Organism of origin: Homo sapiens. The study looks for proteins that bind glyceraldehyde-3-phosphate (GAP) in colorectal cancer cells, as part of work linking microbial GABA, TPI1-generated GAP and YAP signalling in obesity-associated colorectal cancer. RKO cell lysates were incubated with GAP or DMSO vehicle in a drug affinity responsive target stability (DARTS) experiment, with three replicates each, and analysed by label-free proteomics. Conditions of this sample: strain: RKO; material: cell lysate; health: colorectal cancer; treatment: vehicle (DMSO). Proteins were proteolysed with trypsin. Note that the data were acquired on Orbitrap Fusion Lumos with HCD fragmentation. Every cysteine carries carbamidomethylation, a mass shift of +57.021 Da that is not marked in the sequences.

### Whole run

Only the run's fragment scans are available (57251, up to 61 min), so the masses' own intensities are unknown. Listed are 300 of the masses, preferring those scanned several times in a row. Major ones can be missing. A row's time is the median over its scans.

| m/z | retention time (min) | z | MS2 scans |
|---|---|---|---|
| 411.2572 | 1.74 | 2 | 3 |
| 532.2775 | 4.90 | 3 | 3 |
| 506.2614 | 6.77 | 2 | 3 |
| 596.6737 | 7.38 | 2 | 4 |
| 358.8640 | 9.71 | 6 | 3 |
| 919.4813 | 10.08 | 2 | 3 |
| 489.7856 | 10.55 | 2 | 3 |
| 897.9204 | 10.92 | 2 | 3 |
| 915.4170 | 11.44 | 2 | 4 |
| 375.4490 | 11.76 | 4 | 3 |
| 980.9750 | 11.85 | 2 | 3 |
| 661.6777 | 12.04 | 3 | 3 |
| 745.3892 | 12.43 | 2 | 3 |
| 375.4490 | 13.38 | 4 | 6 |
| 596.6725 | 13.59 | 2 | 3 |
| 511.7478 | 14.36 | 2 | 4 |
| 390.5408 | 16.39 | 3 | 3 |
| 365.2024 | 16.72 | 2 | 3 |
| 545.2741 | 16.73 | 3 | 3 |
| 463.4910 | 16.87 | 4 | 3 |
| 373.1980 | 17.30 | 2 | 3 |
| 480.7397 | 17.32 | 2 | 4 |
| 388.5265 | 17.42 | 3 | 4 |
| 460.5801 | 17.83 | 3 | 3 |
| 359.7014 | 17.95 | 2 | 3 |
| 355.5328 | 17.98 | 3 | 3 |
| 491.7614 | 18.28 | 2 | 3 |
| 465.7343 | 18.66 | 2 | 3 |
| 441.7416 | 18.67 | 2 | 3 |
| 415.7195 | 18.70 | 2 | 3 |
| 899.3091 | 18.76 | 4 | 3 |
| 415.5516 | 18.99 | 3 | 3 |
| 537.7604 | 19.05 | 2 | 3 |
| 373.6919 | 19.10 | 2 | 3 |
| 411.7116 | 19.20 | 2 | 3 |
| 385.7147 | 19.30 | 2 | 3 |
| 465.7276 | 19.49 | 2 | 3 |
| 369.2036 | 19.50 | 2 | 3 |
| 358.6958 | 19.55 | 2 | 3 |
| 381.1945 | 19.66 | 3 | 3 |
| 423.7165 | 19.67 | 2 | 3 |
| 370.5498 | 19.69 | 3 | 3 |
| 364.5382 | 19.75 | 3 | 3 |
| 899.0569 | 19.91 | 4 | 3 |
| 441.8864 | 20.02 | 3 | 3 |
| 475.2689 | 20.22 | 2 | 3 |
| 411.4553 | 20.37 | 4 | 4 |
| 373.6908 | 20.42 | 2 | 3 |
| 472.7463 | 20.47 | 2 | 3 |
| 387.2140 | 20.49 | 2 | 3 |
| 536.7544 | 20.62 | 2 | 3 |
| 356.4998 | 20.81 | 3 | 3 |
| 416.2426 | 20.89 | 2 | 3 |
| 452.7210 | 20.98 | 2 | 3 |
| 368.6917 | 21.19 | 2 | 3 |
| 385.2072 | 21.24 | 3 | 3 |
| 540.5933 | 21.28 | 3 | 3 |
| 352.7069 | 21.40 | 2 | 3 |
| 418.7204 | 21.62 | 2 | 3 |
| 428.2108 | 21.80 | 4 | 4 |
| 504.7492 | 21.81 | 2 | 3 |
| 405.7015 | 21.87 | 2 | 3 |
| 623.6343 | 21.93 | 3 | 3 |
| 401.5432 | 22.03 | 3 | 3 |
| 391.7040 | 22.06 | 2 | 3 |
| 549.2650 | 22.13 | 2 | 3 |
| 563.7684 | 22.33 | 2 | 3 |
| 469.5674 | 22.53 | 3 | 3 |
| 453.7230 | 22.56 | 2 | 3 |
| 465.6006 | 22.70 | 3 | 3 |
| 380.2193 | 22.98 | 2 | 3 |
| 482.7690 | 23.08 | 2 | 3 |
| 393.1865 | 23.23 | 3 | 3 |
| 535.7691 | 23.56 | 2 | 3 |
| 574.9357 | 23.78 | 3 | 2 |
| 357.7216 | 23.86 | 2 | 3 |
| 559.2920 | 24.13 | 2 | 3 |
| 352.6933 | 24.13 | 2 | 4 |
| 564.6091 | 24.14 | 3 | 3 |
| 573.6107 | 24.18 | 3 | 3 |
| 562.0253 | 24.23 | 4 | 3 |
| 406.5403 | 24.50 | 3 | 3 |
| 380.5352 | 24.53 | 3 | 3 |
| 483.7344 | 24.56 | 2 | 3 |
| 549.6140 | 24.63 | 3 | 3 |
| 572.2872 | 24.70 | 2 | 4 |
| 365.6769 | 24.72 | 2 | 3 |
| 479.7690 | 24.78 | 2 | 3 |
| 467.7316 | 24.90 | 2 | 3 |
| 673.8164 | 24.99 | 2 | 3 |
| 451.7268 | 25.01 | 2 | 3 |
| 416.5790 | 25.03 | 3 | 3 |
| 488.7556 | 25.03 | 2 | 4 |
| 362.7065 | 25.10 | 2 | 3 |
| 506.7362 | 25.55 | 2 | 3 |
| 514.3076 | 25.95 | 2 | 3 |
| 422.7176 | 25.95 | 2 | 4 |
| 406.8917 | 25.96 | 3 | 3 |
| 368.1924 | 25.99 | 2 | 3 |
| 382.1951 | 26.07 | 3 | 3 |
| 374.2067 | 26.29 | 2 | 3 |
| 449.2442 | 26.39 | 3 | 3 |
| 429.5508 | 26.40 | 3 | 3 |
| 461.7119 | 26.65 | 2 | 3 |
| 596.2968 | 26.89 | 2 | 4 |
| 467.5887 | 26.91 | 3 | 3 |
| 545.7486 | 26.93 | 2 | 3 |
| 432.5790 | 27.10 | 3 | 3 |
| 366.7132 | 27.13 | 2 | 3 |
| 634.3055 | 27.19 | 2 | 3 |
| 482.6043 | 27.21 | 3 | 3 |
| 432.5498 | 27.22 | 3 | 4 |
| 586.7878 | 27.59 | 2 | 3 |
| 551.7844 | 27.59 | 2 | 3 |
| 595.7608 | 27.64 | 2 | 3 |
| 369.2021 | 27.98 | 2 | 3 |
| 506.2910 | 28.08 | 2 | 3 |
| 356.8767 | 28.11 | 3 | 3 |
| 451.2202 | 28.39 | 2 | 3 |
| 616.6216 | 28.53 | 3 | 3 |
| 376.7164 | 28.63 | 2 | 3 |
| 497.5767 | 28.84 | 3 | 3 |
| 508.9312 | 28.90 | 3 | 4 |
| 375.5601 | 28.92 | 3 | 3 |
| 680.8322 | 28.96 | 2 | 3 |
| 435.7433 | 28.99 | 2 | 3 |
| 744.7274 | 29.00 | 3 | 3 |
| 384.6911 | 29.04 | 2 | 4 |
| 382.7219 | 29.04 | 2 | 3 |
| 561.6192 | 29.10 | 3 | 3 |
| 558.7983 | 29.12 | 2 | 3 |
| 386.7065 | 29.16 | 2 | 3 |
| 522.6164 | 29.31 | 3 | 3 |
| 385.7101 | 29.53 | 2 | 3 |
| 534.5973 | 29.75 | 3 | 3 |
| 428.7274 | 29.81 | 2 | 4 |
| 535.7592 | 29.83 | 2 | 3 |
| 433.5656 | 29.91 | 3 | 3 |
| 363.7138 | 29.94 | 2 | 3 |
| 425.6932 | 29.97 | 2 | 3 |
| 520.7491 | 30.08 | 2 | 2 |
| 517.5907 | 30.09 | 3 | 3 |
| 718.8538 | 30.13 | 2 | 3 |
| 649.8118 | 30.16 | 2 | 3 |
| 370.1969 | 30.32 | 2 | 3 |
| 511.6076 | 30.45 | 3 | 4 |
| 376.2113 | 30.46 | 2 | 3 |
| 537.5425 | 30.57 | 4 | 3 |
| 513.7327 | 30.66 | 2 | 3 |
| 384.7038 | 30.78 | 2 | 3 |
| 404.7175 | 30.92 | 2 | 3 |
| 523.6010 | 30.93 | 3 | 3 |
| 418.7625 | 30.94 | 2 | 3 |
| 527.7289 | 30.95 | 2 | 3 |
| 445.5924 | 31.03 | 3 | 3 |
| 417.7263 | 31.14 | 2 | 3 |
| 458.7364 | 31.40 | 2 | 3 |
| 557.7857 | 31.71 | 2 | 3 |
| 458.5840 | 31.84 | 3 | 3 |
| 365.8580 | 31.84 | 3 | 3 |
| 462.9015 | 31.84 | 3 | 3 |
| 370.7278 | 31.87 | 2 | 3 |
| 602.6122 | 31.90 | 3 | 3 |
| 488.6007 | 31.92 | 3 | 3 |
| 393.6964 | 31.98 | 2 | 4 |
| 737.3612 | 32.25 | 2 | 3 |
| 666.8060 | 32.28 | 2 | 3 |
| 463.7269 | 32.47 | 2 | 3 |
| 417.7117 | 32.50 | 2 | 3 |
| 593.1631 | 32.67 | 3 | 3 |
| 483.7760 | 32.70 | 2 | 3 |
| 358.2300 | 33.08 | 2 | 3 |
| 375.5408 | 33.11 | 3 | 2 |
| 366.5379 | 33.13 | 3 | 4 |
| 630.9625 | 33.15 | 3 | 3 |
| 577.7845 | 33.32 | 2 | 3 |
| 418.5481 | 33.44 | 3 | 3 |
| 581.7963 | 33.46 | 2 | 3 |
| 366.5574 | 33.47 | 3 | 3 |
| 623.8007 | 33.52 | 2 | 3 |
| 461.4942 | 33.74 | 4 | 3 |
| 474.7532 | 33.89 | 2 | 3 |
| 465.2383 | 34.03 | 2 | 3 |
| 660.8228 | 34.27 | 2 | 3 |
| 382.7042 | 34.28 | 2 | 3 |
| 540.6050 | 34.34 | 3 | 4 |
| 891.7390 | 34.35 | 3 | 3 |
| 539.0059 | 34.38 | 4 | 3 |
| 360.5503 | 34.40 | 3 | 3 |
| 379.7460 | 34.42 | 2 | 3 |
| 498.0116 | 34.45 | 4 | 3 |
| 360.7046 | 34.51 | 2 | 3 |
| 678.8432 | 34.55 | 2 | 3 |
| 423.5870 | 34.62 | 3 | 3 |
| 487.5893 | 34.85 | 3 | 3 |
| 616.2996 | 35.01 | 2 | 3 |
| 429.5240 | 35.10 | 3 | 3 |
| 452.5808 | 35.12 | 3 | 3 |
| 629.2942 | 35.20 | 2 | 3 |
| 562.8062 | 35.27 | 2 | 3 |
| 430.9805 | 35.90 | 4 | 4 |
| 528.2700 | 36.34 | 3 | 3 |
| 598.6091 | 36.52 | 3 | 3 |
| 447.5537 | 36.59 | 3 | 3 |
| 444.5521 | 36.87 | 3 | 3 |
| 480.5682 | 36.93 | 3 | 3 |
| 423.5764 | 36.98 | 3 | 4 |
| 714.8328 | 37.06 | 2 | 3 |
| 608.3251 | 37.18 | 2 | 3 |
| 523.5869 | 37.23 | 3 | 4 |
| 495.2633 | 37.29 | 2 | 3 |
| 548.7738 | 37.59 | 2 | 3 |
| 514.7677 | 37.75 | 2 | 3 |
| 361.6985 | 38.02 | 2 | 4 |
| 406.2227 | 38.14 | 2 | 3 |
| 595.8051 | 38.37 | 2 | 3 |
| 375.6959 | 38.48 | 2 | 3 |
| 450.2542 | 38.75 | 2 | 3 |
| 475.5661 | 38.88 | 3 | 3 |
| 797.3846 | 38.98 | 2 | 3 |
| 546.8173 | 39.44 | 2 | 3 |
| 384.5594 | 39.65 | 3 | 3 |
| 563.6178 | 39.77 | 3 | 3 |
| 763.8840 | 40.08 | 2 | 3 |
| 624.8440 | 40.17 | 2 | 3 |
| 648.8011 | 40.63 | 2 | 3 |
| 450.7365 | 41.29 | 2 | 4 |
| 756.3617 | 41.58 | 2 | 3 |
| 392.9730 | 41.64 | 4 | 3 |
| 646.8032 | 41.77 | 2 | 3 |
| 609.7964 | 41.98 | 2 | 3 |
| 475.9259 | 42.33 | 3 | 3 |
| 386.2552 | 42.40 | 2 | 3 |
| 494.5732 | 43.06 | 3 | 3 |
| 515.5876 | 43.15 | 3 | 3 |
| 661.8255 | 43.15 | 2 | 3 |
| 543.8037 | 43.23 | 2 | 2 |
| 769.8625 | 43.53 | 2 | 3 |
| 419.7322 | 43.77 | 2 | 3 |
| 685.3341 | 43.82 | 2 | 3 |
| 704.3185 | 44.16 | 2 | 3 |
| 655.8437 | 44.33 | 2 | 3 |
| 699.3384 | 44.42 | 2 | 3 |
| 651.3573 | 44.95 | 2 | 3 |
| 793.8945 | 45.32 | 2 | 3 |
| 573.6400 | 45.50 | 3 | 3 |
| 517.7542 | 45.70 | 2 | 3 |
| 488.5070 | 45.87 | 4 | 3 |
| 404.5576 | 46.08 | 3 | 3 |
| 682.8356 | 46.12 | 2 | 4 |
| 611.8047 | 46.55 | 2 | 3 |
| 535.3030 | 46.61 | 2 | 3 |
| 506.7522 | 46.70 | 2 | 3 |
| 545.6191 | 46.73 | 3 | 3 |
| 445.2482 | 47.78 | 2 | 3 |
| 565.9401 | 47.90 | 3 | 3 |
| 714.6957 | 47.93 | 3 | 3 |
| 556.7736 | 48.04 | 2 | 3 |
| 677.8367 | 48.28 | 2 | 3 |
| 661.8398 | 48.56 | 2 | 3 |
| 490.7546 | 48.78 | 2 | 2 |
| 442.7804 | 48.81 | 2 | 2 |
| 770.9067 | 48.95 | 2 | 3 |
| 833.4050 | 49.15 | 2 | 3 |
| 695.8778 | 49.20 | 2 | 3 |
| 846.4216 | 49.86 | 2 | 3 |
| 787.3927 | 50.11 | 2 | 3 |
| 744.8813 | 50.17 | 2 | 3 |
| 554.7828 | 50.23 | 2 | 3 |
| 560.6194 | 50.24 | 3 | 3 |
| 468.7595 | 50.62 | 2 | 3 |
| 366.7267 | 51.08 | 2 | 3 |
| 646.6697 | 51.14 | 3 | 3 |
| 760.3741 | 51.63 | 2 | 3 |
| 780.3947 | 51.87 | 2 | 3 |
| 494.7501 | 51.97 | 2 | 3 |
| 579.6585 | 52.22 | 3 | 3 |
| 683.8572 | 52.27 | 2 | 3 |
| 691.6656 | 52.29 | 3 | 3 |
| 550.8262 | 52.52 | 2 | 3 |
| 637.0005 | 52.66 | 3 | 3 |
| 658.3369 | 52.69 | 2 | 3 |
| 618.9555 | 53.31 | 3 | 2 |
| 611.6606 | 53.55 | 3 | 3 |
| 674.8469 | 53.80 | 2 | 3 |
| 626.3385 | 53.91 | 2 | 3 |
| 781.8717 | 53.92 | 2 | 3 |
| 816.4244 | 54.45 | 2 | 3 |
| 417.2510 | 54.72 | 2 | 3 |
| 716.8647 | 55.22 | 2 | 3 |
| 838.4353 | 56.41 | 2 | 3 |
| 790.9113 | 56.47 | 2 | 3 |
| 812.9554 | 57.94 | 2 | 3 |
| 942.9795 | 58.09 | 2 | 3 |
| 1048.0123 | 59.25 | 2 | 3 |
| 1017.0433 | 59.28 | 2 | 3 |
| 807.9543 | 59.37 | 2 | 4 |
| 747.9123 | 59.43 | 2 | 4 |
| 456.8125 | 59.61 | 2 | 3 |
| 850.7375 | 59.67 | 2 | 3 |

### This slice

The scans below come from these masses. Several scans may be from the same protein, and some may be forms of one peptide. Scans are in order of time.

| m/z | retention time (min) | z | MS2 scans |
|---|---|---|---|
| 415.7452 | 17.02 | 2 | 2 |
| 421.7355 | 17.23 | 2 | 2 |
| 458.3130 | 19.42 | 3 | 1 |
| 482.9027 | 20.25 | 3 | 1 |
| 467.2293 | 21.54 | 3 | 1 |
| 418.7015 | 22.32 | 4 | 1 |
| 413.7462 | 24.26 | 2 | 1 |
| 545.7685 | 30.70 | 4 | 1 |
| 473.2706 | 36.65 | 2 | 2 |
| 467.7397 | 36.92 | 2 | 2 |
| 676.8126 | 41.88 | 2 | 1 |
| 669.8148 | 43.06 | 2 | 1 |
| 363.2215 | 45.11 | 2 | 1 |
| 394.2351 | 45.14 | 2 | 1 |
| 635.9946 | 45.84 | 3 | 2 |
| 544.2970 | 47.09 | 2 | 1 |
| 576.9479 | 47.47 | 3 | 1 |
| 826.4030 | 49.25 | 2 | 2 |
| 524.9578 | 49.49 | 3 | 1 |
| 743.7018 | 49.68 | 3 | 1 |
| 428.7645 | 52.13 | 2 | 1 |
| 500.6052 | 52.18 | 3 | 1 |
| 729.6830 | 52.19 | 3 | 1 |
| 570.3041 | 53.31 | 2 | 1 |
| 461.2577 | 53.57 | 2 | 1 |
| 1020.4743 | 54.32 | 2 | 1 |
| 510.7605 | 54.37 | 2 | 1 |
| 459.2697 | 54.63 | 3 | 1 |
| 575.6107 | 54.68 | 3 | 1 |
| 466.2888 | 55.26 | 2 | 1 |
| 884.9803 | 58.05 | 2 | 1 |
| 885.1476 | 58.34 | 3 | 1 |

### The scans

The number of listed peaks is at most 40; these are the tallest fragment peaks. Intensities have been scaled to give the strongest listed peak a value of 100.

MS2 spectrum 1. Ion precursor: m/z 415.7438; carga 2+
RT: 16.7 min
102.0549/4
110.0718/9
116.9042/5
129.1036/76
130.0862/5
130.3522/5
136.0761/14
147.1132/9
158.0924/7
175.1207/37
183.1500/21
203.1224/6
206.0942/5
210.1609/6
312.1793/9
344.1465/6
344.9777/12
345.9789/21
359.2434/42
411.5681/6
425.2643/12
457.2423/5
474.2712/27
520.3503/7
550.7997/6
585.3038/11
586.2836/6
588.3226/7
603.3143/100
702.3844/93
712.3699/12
First choice: KVEDLAR (probable, 95%)
Annotated peaks: imm. E (102.0549) | y1-NH3+ (158.0924) | y1+ (175.1207) | b2-H2O+ (210.1609) | internal VED (344.1465) | y3+ (359.2434) | y4-NH3+ (457.2423) | y4+ (474.2712) | y5-H2O+ (585.3038) | y5-NH3+ (586.2836) | y5+ (603.3143) | y6+ (702.3844)

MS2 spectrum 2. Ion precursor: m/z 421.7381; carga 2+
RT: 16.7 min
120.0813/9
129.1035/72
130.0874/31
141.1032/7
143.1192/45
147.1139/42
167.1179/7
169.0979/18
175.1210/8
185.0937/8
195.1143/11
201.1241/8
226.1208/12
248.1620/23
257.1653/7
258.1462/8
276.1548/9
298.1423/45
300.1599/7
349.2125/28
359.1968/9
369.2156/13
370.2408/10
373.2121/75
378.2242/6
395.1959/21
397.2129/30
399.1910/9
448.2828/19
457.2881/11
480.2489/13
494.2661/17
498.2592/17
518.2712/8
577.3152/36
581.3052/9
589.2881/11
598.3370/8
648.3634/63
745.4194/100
First choice: PPAEVTTK (secure, 99%)
Annotated peaks: y1-H2O+ (129.1035) | y1-NH3+ (130.0874) | internal PA-CO (141.1032) | y1+ (147.1139) | a2+ (167.1179) | internal PA (169.0979) | b2+ (195.1143) | internal VT (201.1241) | y2+ (248.1620) | internal PAE (298.1423) | internal AEV (300.1599) | y3+ (349.2125) | y7++ (373.2121) | b4+ (395.1959) | internal PAEV (397.2129) | y4+ (448.2828) | b5+ (494.2661) | internal PAEVT (498.2592) | y5+ (577.3152) | y6+ (648.3634) | y7+ (745.4194)

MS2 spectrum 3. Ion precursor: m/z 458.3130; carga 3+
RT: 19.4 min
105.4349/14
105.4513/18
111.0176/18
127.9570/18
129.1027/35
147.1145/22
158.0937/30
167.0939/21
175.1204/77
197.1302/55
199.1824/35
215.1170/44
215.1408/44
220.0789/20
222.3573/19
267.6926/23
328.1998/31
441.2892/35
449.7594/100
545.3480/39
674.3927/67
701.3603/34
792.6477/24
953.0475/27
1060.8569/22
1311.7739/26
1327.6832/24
First choice: unassigned

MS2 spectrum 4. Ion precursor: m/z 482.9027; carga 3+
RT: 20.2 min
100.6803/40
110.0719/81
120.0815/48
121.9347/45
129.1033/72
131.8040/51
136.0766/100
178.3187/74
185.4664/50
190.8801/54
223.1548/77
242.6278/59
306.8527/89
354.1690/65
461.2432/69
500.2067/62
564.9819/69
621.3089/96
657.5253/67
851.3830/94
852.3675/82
First choice: no peptide assigned

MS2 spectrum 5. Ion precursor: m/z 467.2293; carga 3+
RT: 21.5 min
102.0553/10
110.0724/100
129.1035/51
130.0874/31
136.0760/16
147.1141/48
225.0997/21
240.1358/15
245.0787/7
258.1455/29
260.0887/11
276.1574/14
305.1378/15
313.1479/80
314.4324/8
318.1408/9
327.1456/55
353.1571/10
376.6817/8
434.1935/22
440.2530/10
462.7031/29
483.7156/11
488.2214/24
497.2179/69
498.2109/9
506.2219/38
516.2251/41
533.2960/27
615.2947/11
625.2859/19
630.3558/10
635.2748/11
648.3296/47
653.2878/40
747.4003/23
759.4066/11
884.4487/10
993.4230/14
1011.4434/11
First choice: HSQYHVDGSLEK (secure, 99%)
Annotated peaks: imm. E (102.0553) | imm. H (110.0724) | y1-H2O+ (129.1035) | y1-NH3+ (130.0874) | imm. Y (136.0760) | y1+ (147.1141) | b2+ (225.0997) | y2-H2O+ (258.1455) | internal DGS (260.0887) | y2+ (276.1574) | b5-H2O++ (318.1408) | b5++ (327.1456) | b3+ (353.1571) | b6++ (376.6817) | b7++ (434.1935) | b8++ (462.7031) | b9-H2O++ (497.2179) | b4-H2O+ (498.2109) | b9++ (506.2219) | b4+ (516.2251) | y5+ (533.2960) | a5+ (625.2859) | b5-H2O+ (635.2748) | y6+ (648.3296) | b5+ (653.2878) | y7+ (747.4003) | y8+ (884.4487) | b9-H2O+ (993.4230) | b9+ (1011.4434)

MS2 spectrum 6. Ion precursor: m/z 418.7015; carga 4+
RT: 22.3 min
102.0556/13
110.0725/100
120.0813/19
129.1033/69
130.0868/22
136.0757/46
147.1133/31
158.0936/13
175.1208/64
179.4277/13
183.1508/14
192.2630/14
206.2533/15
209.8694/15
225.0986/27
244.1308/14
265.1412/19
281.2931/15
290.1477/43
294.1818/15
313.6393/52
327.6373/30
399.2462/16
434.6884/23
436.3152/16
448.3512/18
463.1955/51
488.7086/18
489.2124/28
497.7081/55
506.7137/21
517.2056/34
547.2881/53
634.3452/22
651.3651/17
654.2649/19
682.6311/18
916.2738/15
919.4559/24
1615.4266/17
First choice: HSQ(deam)YHVDGSLEKDR (probable, 95%)
Annotated peaks: imm. E (102.0556) | imm. H (110.0725) | imm. Y (136.0757) | y1-NH3+ (158.0936) | y1+ (175.1208) | b2+ (225.0986) | internal KD (244.1308) | y4-H2O++ (265.1412) | y2+ (290.1477) | b5++ (327.6373) | b7++ (434.6884) | b8++ (463.1955) | a4+ (489.2124) | b9-H2O++ (497.7081) | b9++ (506.7137) | b4+ (517.2056) | y4+ (547.2881) | b5+ (654.2649) | y8+ (919.4559)

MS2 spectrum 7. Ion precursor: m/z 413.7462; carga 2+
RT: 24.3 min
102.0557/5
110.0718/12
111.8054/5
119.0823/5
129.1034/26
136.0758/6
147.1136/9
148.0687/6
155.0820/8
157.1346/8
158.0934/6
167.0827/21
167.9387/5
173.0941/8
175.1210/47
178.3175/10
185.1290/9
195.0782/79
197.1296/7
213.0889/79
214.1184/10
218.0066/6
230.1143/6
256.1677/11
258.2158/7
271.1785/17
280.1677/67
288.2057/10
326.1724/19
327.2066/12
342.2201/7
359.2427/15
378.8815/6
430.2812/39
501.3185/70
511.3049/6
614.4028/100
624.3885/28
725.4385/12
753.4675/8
First choice: DPLAALAR (probable, 95%)
Annotated peaks: internal LA-CO (157.1346) | y1-NH3+ (158.0934) | y1+ (175.1210) | internal LA (185.1290) | b2-H2O+ (195.0782) | b2+ (213.0889) | internal LAA (256.1677) | b3+ (326.1724) | internal AALA (327.2066) | y3-NH3+ (342.2201) | y3+ (359.2427) | y4+ (430.2812) | y5+ (501.3185) | y6+ (614.4028)

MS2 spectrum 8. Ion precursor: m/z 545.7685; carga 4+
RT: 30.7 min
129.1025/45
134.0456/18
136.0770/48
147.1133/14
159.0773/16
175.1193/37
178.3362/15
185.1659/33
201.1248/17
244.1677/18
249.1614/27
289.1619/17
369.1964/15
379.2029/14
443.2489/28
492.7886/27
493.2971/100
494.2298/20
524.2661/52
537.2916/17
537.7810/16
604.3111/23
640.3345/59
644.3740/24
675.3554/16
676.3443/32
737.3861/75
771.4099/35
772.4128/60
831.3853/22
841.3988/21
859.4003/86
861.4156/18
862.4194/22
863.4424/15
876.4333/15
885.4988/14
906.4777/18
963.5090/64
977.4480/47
First choice: no peptide assigned

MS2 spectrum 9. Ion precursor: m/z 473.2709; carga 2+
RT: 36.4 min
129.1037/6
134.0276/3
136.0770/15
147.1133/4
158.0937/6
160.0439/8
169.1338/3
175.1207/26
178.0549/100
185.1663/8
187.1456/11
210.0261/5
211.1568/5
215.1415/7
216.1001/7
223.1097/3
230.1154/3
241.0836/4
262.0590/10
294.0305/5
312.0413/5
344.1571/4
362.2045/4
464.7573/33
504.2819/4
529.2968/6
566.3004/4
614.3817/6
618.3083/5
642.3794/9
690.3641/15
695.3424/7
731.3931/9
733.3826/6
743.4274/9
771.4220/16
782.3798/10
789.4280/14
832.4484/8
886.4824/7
First choice: RVWSLER (secure, 99%)
Annotated peaks: y1-NH3+ (158.0937) | y1+ (175.1207) | precursor-NH3++ (464.7573) | y4+ (504.2819) | b4+ (529.2968) | a5+ (614.3817) | b5+ (642.3794) | y5+ (690.3641) | a6+ (743.4274) | b6+ (771.4220) | y6+ (789.4280)

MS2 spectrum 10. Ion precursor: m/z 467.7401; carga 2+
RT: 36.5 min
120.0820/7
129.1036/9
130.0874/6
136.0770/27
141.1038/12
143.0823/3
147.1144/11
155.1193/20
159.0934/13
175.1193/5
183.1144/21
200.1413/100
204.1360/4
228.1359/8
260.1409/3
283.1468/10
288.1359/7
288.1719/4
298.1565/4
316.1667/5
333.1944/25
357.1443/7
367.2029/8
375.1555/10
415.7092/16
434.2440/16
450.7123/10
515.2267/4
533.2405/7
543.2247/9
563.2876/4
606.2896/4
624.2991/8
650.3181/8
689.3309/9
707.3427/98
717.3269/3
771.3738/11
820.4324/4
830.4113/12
First choice: NIGSETWK (secure, 99%)
Annotated peaks: y1-H2O+ (129.1036) | y1-NH3+ (130.0874) | y1+ (147.1144) | imm. W (159.0934) | a2+ (200.1413) | b2+ (228.1359) | internal TW-CO (260.1409) | internal TW (288.1359) | y2-NH3+ (316.1667) | y2+ (333.1944) | internal GSET (375.1555) | y3+ (434.2440) | y4+ (563.2876) | y5+ (650.3181) | y6-H2O+ (689.3309) | y6+ (707.3427) | y7+ (820.4324)

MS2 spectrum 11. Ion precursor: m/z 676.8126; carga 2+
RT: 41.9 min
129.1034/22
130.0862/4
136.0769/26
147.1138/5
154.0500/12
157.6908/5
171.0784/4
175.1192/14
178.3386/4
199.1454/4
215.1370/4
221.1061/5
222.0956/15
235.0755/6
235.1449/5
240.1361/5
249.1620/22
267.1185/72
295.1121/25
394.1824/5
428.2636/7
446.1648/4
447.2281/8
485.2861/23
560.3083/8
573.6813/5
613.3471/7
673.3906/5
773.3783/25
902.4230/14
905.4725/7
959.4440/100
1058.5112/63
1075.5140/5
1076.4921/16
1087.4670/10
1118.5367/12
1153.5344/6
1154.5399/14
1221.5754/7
First choice: MYVGECQGPGVR (secure, 99%)
Annotated peaks: imm. Y (136.0769) | y1+ (175.1192) | a2+ (267.1185) | b2+ (295.1121) | b3+ (394.1824) | y4+ (428.2636) | y5+ (485.2861) | y6+ (613.3471) | y7+ (773.3783) | y8+ (902.4230) | y9+ (959.4440) | y10+ (1058.5112) | y11+ (1221.5754)

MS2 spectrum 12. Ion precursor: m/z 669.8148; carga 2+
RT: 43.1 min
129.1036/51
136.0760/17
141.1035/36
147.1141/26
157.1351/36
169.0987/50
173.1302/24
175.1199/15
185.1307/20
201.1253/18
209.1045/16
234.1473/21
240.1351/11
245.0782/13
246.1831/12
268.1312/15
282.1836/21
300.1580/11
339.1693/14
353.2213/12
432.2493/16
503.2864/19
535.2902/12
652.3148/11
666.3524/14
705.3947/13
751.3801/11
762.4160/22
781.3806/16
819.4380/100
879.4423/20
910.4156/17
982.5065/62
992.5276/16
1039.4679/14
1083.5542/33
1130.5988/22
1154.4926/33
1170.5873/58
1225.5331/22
First choice: IADEEDYAGEVK (secure, 99%)
Annotated peaks: y1-H2O+ (129.1036) | imm. Y (136.0760) | y1+ (147.1141) | a2+ (157.1351) | b2+ (185.1307) | y2+ (246.1831) | b3+ (300.1580) | y4+ (432.2493) | y5+ (503.2864) | y6+ (666.3524) | y7+ (781.3806) | y8+ (910.4156) | y9+ (1039.4679) | y10+ (1154.4926) | y11+ (1225.5331)

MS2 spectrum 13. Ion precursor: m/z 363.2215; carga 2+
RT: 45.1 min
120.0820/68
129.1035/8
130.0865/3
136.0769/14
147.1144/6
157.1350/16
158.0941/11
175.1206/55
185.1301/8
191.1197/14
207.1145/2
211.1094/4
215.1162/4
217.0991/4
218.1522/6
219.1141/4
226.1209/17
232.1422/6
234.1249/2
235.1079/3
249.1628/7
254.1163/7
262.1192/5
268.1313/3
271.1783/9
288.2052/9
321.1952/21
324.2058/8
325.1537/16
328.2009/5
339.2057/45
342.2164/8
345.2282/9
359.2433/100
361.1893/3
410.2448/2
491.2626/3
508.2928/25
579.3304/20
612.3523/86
First choice: IGHTVAK (favoured, 70%)
Annotated peaks: y1-H2O+ (129.1035) | y1-NH3+ (130.0865) | y1+ (147.1144) | y2+ (218.1522) | b5+ (508.2928) | b6+ (579.3304) | y6+ (612.3523)

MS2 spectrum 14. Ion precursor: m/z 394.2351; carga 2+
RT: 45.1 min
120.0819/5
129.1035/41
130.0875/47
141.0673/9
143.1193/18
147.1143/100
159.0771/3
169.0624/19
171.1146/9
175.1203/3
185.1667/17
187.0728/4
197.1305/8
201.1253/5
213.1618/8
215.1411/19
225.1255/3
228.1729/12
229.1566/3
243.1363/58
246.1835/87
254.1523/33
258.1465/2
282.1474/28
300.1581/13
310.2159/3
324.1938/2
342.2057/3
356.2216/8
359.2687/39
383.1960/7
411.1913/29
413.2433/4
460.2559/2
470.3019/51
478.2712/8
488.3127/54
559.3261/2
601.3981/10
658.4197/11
First choice: EGLEIVK (secure, 99%)
Annotated peaks: y1-H2O+ (129.1035) | y1-NH3+ (130.0875) | internal GL-CO (143.1193) | y1+ (147.1143) | a2+ (159.0771) | b2-H2O+ (169.0624) | internal GL (171.1146) | internal IV-CO (185.1667) | b2+ (187.0728) | internal IV (213.1618) | internal LE-CO (215.1411) | internal LE-H2O (225.1255) | y2-H2O+ (228.1729) | y2-NH3+ (229.1566) | internal LE (243.1363) | y2+ (246.1835) | b3-H2O+ (282.1474) | b3+ (300.1581) | internal EIV-H2O (324.1938) | internal EIV (342.2057) | internal LEI (356.2216) | y3+ (359.2687) | b4-H2O+ (411.1913) | internal GLEI (413.2433) | y4-H2O+ (470.3019) | y4+ (488.3127) | y5+ (601.3981) | y6+ (658.4197)

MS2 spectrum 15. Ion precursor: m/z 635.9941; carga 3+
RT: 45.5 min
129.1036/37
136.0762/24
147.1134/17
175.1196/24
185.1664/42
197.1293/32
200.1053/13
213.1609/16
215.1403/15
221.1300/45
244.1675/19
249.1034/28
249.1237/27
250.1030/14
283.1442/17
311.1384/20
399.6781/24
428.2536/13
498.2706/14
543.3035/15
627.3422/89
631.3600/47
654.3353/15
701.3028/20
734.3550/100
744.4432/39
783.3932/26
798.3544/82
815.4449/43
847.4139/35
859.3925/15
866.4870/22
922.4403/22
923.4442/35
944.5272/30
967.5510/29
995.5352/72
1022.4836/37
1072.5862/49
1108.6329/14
First choice: VLSRPNAQELPSM(ox)YQ(deam)R (favoured, 80%)
Annotated peaks: imm. Y (136.0762) | y1+ (175.1196) | a2+ (185.1664) | b2+ (213.1609) | internal PNA (283.1442) | y6++ (399.6781) | b9++ (498.2706) | y5+ (701.3028) | y6-CH4SO+ (734.3550) | y6+ (798.3544) | y14++ (847.4139) | b8+ (866.4870) | b9+ (995.5352) | y8-H2O+ (1022.4836) | b10+ (1108.6329)

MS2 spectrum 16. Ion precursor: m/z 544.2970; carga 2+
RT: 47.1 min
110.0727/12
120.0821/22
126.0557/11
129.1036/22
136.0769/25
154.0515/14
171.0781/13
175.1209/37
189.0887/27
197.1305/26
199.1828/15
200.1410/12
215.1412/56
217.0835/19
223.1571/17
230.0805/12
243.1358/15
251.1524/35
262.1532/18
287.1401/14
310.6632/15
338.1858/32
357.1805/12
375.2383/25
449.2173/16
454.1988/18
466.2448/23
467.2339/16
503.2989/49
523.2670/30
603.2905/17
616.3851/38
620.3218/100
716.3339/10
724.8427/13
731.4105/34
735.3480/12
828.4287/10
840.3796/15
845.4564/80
First choice: ELNEVLQSR (favoured, 75%)
Annotated peaks: y1+ (175.1209) | a2+ (215.1412) | b2+ (243.1358) | y2+ (262.1532) | b3+ (357.1805) | y4+ (503.2989) | y6+ (731.4105) | y7-NH3+ (828.4287) | y7+ (845.4564)

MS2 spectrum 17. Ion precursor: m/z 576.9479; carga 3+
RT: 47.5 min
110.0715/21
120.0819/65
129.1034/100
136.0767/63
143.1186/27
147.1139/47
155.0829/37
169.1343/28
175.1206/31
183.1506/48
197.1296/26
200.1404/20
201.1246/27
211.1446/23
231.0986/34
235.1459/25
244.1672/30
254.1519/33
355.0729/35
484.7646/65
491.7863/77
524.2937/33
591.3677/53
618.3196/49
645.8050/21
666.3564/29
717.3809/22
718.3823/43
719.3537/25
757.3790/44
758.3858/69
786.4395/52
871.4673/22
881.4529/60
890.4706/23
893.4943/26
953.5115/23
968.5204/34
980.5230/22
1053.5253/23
First choice: KYFTCDEGHGIFVR (uncertain, 60%)
Annotated peaks: imm. H (110.0715) | imm. F (120.0819) | imm. Y (136.0767) | y1+ (175.1206) | y5+ (591.3677) | y11++ (645.8050)

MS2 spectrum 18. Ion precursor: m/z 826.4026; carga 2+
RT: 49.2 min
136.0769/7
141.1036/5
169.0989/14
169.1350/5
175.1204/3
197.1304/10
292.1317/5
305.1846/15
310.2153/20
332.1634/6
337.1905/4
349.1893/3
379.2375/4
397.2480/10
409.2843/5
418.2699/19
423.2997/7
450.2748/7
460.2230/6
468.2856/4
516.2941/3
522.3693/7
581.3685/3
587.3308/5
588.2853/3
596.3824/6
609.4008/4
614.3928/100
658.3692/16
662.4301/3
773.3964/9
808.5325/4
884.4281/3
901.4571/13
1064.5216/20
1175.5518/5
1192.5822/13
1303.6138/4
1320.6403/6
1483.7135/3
First choice: PAYQQYQDAANNLR (secure, 99%)
Annotated peaks: imm. Y (136.0769) | a2+ (141.1036) | b2+ (169.0989) | y1+ (175.1204) | b3+ (332.1634) | b4+ (460.2230) | y4+ (516.2941) | y5+ (587.3308) | b5+ (588.2853) | y6+ (658.3692) | y7+ (773.3964) | y8-NH3+ (884.4281) | y8+ (901.4571) | y9+ (1064.5216) | y10-NH3+ (1175.5518) | y10+ (1192.5822) | y11-NH3+ (1303.6138) | y11+ (1320.6403) | y12+ (1483.7135)

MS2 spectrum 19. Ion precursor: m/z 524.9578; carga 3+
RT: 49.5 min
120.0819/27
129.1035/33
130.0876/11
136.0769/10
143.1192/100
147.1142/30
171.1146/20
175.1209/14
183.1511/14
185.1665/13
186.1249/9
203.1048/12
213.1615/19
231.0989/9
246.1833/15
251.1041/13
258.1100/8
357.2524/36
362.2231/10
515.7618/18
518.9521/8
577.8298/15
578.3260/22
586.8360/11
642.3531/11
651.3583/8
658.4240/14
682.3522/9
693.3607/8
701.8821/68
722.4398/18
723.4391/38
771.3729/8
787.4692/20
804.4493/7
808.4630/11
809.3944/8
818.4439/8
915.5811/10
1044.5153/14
Against scan 14, this peptide measures about 785.40 Da heavier. Shared peaks include scan 14's y1+, y2+ and y6+.
First choice: GITEQ(deam)QKEGLEIVK (uncertain, 55%); or GITEQQ(deam)KEGLEIVK (uncertain, 45%)
Positional isomers that this scan does not fully resolve.
Annotated peaks for the leading candidate: y1-H2O+ (129.1035) | y1-NH3+ (130.0876) | a2+ (143.1192) | y1+ (147.1142) | b2+ (171.1146) | internal IV-CO (185.1665) | internal TE-CO (203.1048) | internal IV (213.1615) | internal TE (231.0989) | y2+ (246.1833) | internal Q(deam)Q (258.1100) | precursor-H2O+++ (518.9521) | y10-H2O++ (577.8298) | y10-NH3++ (578.3260) | y10++ (586.8360) | y11-H2O++ (642.3531) | y11++ (651.3583) | y6+ (658.4240) | y12++ (701.8821) | y7+ (787.4692)

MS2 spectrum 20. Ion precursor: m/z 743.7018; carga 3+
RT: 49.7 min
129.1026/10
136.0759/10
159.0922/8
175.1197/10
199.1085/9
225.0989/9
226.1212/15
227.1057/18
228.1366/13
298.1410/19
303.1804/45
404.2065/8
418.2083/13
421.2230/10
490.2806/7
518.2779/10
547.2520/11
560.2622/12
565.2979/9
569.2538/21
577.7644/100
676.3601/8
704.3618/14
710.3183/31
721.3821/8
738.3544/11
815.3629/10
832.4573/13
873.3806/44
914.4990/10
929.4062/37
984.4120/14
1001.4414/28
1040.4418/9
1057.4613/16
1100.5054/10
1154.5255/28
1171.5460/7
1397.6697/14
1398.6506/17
First choice: PPVSHWKPEAVQYYEDGAR (secure, 99%)
Annotated peaks: imm. Y (136.0759) | imm. W (159.0922) | y1+ (175.1197) | internal PE-CO (199.1085) | internal SH (225.0989) | internal PE (227.1057) | internal VQ (228.1366) | internal PEA (298.1410) | y3+ (303.1804) | y4+ (418.2083) | internal PVSH (421.2230) | a5+ (490.2806) | b5+ (518.2779) | y5+ (547.2520) | b10++ (565.2979) | y10-NH3++ (577.7644) | a6+ (676.3601) | b6+ (704.3618) | y6+ (710.3183) | b7+ (832.4573) | y7+ (873.3806) | y8-NH3+ (984.4120) | y8+ (1001.4414) | y9+ (1100.5054) | y10-NH3+ (1154.5255) | y10+ (1171.5460)

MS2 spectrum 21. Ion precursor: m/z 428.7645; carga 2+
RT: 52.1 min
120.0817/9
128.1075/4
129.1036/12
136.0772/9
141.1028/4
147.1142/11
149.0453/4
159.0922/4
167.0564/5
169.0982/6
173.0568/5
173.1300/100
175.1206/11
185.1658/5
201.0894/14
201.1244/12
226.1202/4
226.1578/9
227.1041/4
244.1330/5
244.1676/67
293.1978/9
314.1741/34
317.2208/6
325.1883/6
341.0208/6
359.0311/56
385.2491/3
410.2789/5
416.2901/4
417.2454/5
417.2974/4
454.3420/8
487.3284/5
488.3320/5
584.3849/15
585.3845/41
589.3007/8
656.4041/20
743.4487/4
First choice: SIAELVPK (uncertain, 50%)
Annotated peaks: y1-H2O+ (129.1036) | y1+ (147.1142) | a2+ (173.1300) | b2+ (201.1244) | y2-H2O+ (226.1578) | y2+ (244.1676) | internal IAE (314.1741) | y7++ (385.2491) | y6+ (656.4041)

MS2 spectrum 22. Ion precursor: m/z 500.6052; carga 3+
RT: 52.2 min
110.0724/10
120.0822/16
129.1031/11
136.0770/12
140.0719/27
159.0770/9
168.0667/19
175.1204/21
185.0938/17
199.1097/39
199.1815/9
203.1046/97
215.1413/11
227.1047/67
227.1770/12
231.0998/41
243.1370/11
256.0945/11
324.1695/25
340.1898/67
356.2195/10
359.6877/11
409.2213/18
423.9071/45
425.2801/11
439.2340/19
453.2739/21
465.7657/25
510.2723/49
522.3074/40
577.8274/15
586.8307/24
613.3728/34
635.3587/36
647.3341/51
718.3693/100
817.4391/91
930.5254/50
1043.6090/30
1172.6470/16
First choice: TEPELLVAHAYTR (secure, 99%)
Annotated peaks: imm. H (110.0724) | imm. Y (136.0770) | y1+ (175.1204) | internal EP-CO (199.1097) | internal LL-CO (199.1815) | a2+ (203.1046) | internal EL-CO (215.1413) | internal EP (227.1047) | internal LL (227.1770) | b2+ (231.0998) | internal EL (243.1370) | y5++ (324.1695) | internal PEL (340.1898) | internal ELL (356.2195) | y6++ (359.6877) | y7++ (409.2213) | y11+++ (423.9071) | y3+ (439.2340) | internal PELL (453.2739) | y8++ (465.7657) | y4+ (510.2723) | y9++ (522.3074) | y10-H2O++ (577.8274) | y10++ (586.8307) | y11++ (635.3587) | y5+ (647.3341) | y6+ (718.3693) | y7+ (817.4391) | y8+ (930.5254) | y9+ (1043.6090) | y10+ (1172.6470)

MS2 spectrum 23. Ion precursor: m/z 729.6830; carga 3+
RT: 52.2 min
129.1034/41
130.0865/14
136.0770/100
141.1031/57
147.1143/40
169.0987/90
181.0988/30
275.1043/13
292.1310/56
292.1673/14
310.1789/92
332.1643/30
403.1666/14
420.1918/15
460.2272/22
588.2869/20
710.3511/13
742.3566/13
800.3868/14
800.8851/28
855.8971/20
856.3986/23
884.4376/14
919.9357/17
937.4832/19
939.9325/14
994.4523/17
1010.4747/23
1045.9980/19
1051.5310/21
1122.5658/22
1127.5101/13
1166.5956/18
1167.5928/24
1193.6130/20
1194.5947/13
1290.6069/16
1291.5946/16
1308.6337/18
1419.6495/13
Against scan 18, this peptide measures about 535.24 Da heavier. Shared peaks include that scan's b2+, b3+, b4+ and b5+. Shifted by that mass: that scan's y1+ to 710.3511 (y5+ here), y4+ to 1051.5310 (y8+ here), y5+ to 1122.5658 (y9+ here), y6+ to 1193.6130 (y10+ here), y7+ to 1308.6337 (y11+ here).
First choice: PAYQQYQDAANNLREDYK (secure, 99%)
Annotated peaks: y1-H2O+ (129.1034) | y1-NH3+ (130.0865) | imm. Y (136.0770) | a2+ (141.1031) | y1+ (147.1143) | b2+ (169.0987) | internal YQ (292.1310) | y2-H2O+ (292.1673) | y2+ (310.1789) | b3+ (332.1643) | internal YQQ (420.1918) | b4+ (460.2272) | b5+ (588.2869) | y5+ (710.3511) | y13++ (800.3868) | y14-NH3++ (855.8971) | y14-NH3++ 13C (856.3986) | y15-NH3++ (919.9357) | y7+ (937.4832) | y8+ (1051.5310) | y9+ (1122.5658) | y10+ (1193.6130) | y11-H2O+ (1290.6069) | y11-NH3+ (1291.5946) | y11+ (1308.6337) | y12-NH3+ (1419.6495)

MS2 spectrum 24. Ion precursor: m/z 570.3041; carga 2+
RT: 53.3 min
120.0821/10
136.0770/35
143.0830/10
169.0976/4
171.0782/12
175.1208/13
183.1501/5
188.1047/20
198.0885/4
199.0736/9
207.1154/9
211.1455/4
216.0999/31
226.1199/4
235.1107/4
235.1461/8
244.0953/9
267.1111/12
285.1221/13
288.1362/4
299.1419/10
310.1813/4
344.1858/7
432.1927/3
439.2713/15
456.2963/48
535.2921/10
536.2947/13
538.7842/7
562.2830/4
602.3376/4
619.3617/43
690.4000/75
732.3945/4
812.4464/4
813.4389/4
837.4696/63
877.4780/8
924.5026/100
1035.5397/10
First choice: NTSFAYPAIR (secure, 99%)
Annotated peaks: imm. F (120.0821) | imm. Y (136.0770) | internal PA (169.0976) | y1+ (175.1208) | a2+ (188.1047) | b2-H2O+ (198.0885) | b2-NH3+ (199.0736) | internal SF-CO (207.1154) | b2+ (216.0999) | internal SF (235.1107) | b3-H2O+ (285.1221) | y5++ (310.1813) | b4-H2O+ (432.1927) | y4-NH3+ (439.2713) | y4+ (456.2963) | y5-NH3+ (602.3376) | y5+ (619.3617) | y6+ (690.4000) | y7+ (837.4696) | y8+ (924.5026)

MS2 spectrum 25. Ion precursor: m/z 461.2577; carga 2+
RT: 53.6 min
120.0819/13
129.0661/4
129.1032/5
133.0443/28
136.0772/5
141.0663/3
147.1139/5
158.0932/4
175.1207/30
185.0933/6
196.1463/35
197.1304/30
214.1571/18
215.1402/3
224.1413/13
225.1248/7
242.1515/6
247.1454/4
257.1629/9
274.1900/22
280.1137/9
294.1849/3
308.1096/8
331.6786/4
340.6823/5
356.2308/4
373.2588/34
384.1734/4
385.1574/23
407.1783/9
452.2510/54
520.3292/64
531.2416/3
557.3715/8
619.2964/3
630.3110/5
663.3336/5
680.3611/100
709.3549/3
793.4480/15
First choice: QLCFVVR (secure, 99%)
Annotated peaks: imm. F (120.0819) | imm. C(cam) (133.0443) | y1-NH3+ (158.0932) | y1+ (175.1207) | a2+ (214.1571) | b2-H2O+ (224.1413) | b2-NH3+ (225.1248) | b2+ (242.1515) | internal FV (247.1454) | y2-NH3+ (257.1629) | y2+ (274.1900) | internal CF-CO (280.1137) | internal CF (308.1096) | y5++ (340.6823) | y3-NH3+ (356.2308) | y3+ (373.2588) | b3-H2O+ (384.1734) | b3-NH3+ (385.1574) | internal CFV (407.1783) | precursor-H2O++ (452.2510) | y4+ (520.3292) | b4-H2O+ (531.2416) | b5-H2O+ (630.3110) | y5-NH3+ (663.3336) | y5+ (680.3611) | y6+ (793.4480)

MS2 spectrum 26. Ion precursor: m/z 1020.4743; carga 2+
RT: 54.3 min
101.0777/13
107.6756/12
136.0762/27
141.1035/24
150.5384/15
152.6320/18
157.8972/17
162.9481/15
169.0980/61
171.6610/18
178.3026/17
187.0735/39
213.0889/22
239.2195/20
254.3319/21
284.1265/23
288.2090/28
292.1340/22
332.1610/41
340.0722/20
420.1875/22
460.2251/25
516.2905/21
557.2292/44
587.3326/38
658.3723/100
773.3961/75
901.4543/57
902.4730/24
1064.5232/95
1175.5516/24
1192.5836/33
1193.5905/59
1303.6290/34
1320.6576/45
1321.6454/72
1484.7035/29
Compared with scan 18, this peptide measures about 388.14 Da heavier. Shared peaks include that scan's y4+, y5+, y6+, y7+, y8+, y9+, y10+ and y11+. Shifted by that mass: scan 18's b2+ to 557.2292 (b6+ here).
First choice: GESDPAYQQYQDAANNLR (probable, 90%)
Annotated peaks: imm. Y (136.0762) | internal PA-CO (141.1035) | internal PA (169.0980) | b2+ (187.0735) | internal DP (213.0889) | internal DPA (284.1265) | y2+ (288.2090) | internal YQ (292.1340) | internal PAYQ (460.2251) | y4+ (516.2905) | b6+ (557.2292) | y5+ (587.3326) | y6+ (658.3723) | y7+ (773.3961) | y8+ (901.4543) | y9+ (1064.5232) | y10-NH3+ (1175.5516) | y10+ (1192.5836) | y11-NH3+ (1303.6290) | y11+ (1320.6576)

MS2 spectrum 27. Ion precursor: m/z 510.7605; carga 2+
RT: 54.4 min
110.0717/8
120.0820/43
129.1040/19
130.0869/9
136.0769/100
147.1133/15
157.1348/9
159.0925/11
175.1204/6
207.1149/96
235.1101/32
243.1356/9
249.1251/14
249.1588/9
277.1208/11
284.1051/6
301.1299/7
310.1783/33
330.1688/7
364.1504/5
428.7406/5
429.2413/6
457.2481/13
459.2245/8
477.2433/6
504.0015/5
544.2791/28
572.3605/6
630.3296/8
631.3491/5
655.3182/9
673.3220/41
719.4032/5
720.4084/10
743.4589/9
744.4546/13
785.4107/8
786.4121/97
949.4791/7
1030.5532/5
First choice: AYLESFYK (secure, 99%)
Annotated peaks: imm. F (120.0820) | y1-H2O+ (129.1040) | y1-NH3+ (130.0869) | imm. Y (136.0769) | y1+ (147.1133) | a2+ (207.1149) | b2+ (235.1101) | internal LE (243.1356) | y2+ (310.1783) | internal LES (330.1688) | internal ESF (364.1504) | y3+ (457.2481) | b4-H2O+ (459.2245) | b4+ (477.2433) | y4+ (544.2791) | y5-H2O+ (655.3182) | y5+ (673.3220) | y6+ (786.4121) | y7+ (949.4791)

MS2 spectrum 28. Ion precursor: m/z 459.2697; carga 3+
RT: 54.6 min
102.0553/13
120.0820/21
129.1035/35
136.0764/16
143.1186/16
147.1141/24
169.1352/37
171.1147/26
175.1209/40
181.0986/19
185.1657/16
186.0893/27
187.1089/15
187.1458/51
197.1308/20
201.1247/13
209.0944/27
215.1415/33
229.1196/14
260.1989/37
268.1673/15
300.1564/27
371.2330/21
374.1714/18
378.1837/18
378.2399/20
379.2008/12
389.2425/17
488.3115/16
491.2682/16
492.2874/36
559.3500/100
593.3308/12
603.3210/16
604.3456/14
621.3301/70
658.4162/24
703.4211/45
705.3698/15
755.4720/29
First choice: KYSLEPVAVELK (secure, 99%)
Annotated peaks: imm. E (102.0553) | y1-H2O+ (129.1035) | imm. Y (136.0764) | internal VA-CO (143.1186) | y1+ (147.1141) | internal PV-CO (169.1352) | internal VA (171.1147) | b3-H2O++ (181.0986) | internal PV (197.1308) | internal SL (201.1247) | internal VE (229.1196) | y2+ (260.1989) | internal PVA (268.1673) | internal AVE (300.1564) | y3-H2O+ (371.2330) | y7++ (378.2399) | b3+ (379.2008) | y3+ (389.2425) | y4+ (488.3115) | b4+ (492.2874) | y5+ (559.3500) | a5+ (593.3308) | b5-H2O+ (603.3210) | b5+ (621.3301) | y6+ (658.4162) | y7+ (755.4720)

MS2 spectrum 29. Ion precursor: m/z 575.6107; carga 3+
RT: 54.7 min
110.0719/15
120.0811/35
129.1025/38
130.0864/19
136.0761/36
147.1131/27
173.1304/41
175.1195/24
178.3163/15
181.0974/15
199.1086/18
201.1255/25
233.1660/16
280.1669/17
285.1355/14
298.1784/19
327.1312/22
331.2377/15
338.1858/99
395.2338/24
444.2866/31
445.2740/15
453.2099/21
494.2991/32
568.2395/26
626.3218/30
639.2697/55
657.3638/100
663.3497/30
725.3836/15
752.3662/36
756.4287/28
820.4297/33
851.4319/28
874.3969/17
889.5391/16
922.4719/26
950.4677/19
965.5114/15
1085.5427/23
First choice: GCTALHYAVLADDYR (secure, 99%)
Annotated peaks: imm. H (110.0719) | imm. Y (136.0761) | y1+ (175.1195) | y2+ (338.1858) | y3+ (453.2099) | y4+ (568.2395) | y5+ (639.2697) | y6+ (752.3662) | y7+ (851.4319) | b8+ (874.3969) | y8+ (922.4719) | y9+ (1085.5427)

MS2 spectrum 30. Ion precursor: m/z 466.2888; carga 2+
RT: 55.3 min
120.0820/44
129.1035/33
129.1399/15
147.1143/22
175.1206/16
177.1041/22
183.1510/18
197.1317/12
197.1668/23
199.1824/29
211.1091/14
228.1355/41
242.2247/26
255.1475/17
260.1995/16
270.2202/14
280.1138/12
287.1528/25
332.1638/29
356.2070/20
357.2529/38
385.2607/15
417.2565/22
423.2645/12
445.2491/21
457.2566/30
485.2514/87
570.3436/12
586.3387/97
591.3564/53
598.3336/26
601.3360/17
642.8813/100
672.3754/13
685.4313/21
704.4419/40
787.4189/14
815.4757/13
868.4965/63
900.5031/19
First choice: VQLPAYLK (secure, 99%)
Annotated peaks: y1-H2O+ (129.1035) | y1+ (147.1143) | b2-NH3+ (211.1091) | b2+ (228.1355) | y2+ (260.1995) | y3+ (423.2645) | y5+ (591.3564) | b6+ (672.3754) | y6+ (704.4419) | y7-NH3+ (815.4757)

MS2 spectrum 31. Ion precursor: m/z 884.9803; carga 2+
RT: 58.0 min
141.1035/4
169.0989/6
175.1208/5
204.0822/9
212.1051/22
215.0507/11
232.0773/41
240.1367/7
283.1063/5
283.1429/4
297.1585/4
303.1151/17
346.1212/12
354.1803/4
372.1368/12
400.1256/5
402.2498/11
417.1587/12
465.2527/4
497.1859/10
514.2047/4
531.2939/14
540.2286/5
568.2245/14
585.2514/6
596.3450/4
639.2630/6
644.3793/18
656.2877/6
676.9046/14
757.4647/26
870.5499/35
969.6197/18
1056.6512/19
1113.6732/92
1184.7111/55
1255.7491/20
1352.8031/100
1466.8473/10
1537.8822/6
First choice: ACANPAAGSVILLENLR (secure, 99%)
Annotated peaks: internal PA-CO (141.1035) | internal PA (169.0989) | y1+ (175.1208) | a2+ (204.0822) | internal NP (212.1051) | b2+ (232.0773) | internal PAA (240.1367) | internal ANP (283.1429) | internal PAAG (297.1585) | b3+ (303.1151) | internal CAN (346.1212) | internal ANPA (354.1803) | y3+ (402.2498) | b4+ (417.1587) | b5-NH3+ (497.1859) | y4+ (531.2939) | b6-NH3+ (568.2245) | b6+ (585.2514) | b7-NH3+ (639.2630) | y5+ (644.3793) | b7+ (656.2877) | y13++ (676.9046) | y6+ (757.4647) | y7+ (870.5499) | y8+ (969.6197) | y9+ (1056.6512) | y10+ (1113.6732) | y11+ (1184.7111) | y12+ (1255.7491) | y13+ (1352.8031) | y14+ (1466.8473) | y15+ (1537.8822)

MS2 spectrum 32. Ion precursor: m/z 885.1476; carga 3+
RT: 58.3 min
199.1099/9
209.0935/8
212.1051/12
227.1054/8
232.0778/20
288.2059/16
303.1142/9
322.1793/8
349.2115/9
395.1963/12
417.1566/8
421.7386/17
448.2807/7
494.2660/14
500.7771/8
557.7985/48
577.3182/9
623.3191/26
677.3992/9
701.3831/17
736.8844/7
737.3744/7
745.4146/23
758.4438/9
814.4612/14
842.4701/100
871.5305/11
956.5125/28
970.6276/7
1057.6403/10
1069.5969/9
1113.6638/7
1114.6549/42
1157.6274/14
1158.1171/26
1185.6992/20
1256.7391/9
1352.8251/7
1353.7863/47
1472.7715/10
Against scan 2, this peptide measures about 1810.96 Da heavier. Recurring here: that scan's y3+, y4+ and y7+.
First choice: EPLPPIQQHIWNMLNPPAEVTTK (probable, 90%)
Annotated peaks: a2+ (199.1099) | b2-H2O+ (209.0935) | b2+ (227.1054) | b3-H2O+ (322.1793) | y3+ (349.2115) | internal PPAE (395.1963) | y8++ (421.7386) | y4+ (448.2807) | internal PPAEV (494.2660) | internal PPIQQH (701.3831) | y7+ (745.4146) | y8+ (842.4701) | y9+ (956.5125) | y10+ (1069.5969)

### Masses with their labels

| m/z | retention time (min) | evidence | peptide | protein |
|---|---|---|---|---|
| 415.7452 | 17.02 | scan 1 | KVEDLAR | DDX18 |
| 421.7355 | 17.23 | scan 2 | PPAEVTTK | XRCC5 |
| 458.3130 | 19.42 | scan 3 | unknown | - |
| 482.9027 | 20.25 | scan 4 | unknown | - |
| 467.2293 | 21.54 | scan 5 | HSQYHVDGSLEK | PGAM5 |
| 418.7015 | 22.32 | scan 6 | HSQ(deam)YHVDGSLEKDR | PGAM5 |
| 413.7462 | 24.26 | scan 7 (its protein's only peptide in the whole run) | DPLAALAR | SPECC1 (rests on one peptide) |
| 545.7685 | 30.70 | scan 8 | unknown | - |
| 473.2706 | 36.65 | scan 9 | RVWSLER | PAXX |
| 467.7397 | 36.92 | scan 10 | NIGSETWK | IL13RA2 |
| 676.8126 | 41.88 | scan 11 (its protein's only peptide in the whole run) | MYVGECQGPGVR | RAB3GAP1 (rests on one peptide) |
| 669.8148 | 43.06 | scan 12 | IADEEDYAGEVK | PDIA4 |
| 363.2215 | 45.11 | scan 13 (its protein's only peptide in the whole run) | IGHTVAK (uncertain) | CFAP54, if the peptide is right (rests on one peptide) |
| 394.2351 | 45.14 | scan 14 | EGLEIVK | XRCC5 |
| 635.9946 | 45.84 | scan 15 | VLSRPNAQELPSM(ox)YQ(deam)R (uncertain) | PHB2, if the peptide is right |
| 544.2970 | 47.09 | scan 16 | ELNEVLQSR (uncertain) | MDN1, if the peptide is right |
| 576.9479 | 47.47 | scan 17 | KYFTCDEGHGIFVR (uncertain) | DCTN1, if the peptide is right |
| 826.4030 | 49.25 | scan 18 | PAYQQYQDAANNLR | PDIA4 |
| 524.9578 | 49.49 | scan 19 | GITEQ(deam)QKEGLEIVK (site uncertain) | XRCC5 |
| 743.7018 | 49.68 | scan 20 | PPVSHWKPEAVQYYEDGAR | PGAM5 |
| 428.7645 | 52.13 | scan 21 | SIAELVPK (uncertain) | ATP6V0D1, if the peptide is right |
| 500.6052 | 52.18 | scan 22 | TEPELLVAHAYTR | HMOX1 |
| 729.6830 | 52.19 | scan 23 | PAYQQYQDAANNLREDYK | PDIA4 |
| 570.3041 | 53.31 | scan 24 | NTSFAYPAIR | DAP3 |
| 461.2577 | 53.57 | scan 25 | QLCFVVR | IL13RA2 |
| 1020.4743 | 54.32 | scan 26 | GESDPAYQQYQDAANNLR | PDIA4 |
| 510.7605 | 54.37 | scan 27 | AYLESFYK | ATP6V0D1 |
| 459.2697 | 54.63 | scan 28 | KYSLEPVAVELK | PGK1 |
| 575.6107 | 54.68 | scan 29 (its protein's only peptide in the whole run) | GCTALHYAVLADDYR | CLPB (rests on one peptide) |
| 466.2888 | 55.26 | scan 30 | VQLPAYLK | CISD2 |
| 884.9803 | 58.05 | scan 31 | ACANPAAGSVILLENLR | PGK1 |
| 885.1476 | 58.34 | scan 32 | EPLPPIQQHIWNMLNPPAEVTTK | XRCC5 |

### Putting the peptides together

- Scans 2, 14, 19 and 32: 4 peptides of X-ray repair cross-complementing protein 5 (XRCC5, P13010). These scans cover residues 196-209 and 503-525 of its 732 residues.
- Scans 5, 6 and 20: 3 peptides of Serine/threonine-protein phosphatase PGAM5, mitochondrial (PGAM5, Q96HS1). These scans cover residues 105-118 and 185-203 of its 289 residues.
- Scans 10 and 25: 2 peptides of Interleukin-13 receptor subunit alpha-2 (IL13RA2, Q14627). These scans cover residues 75-82 and 303-309 of its 380 residues.
- Scans 12, 18, 23 and 26: 4 peptides of Protein disulfide-isomerase A4 (PDIA4, P13667). These scans cover residues 314-335 and 452-463 of its 645 residues.
- Scans 28 and 31: 2 peptides of Phosphoglycerate kinase 1 (PGK1, P00558). These scans cover residues 75-86 and 107-123 of its 417 residues.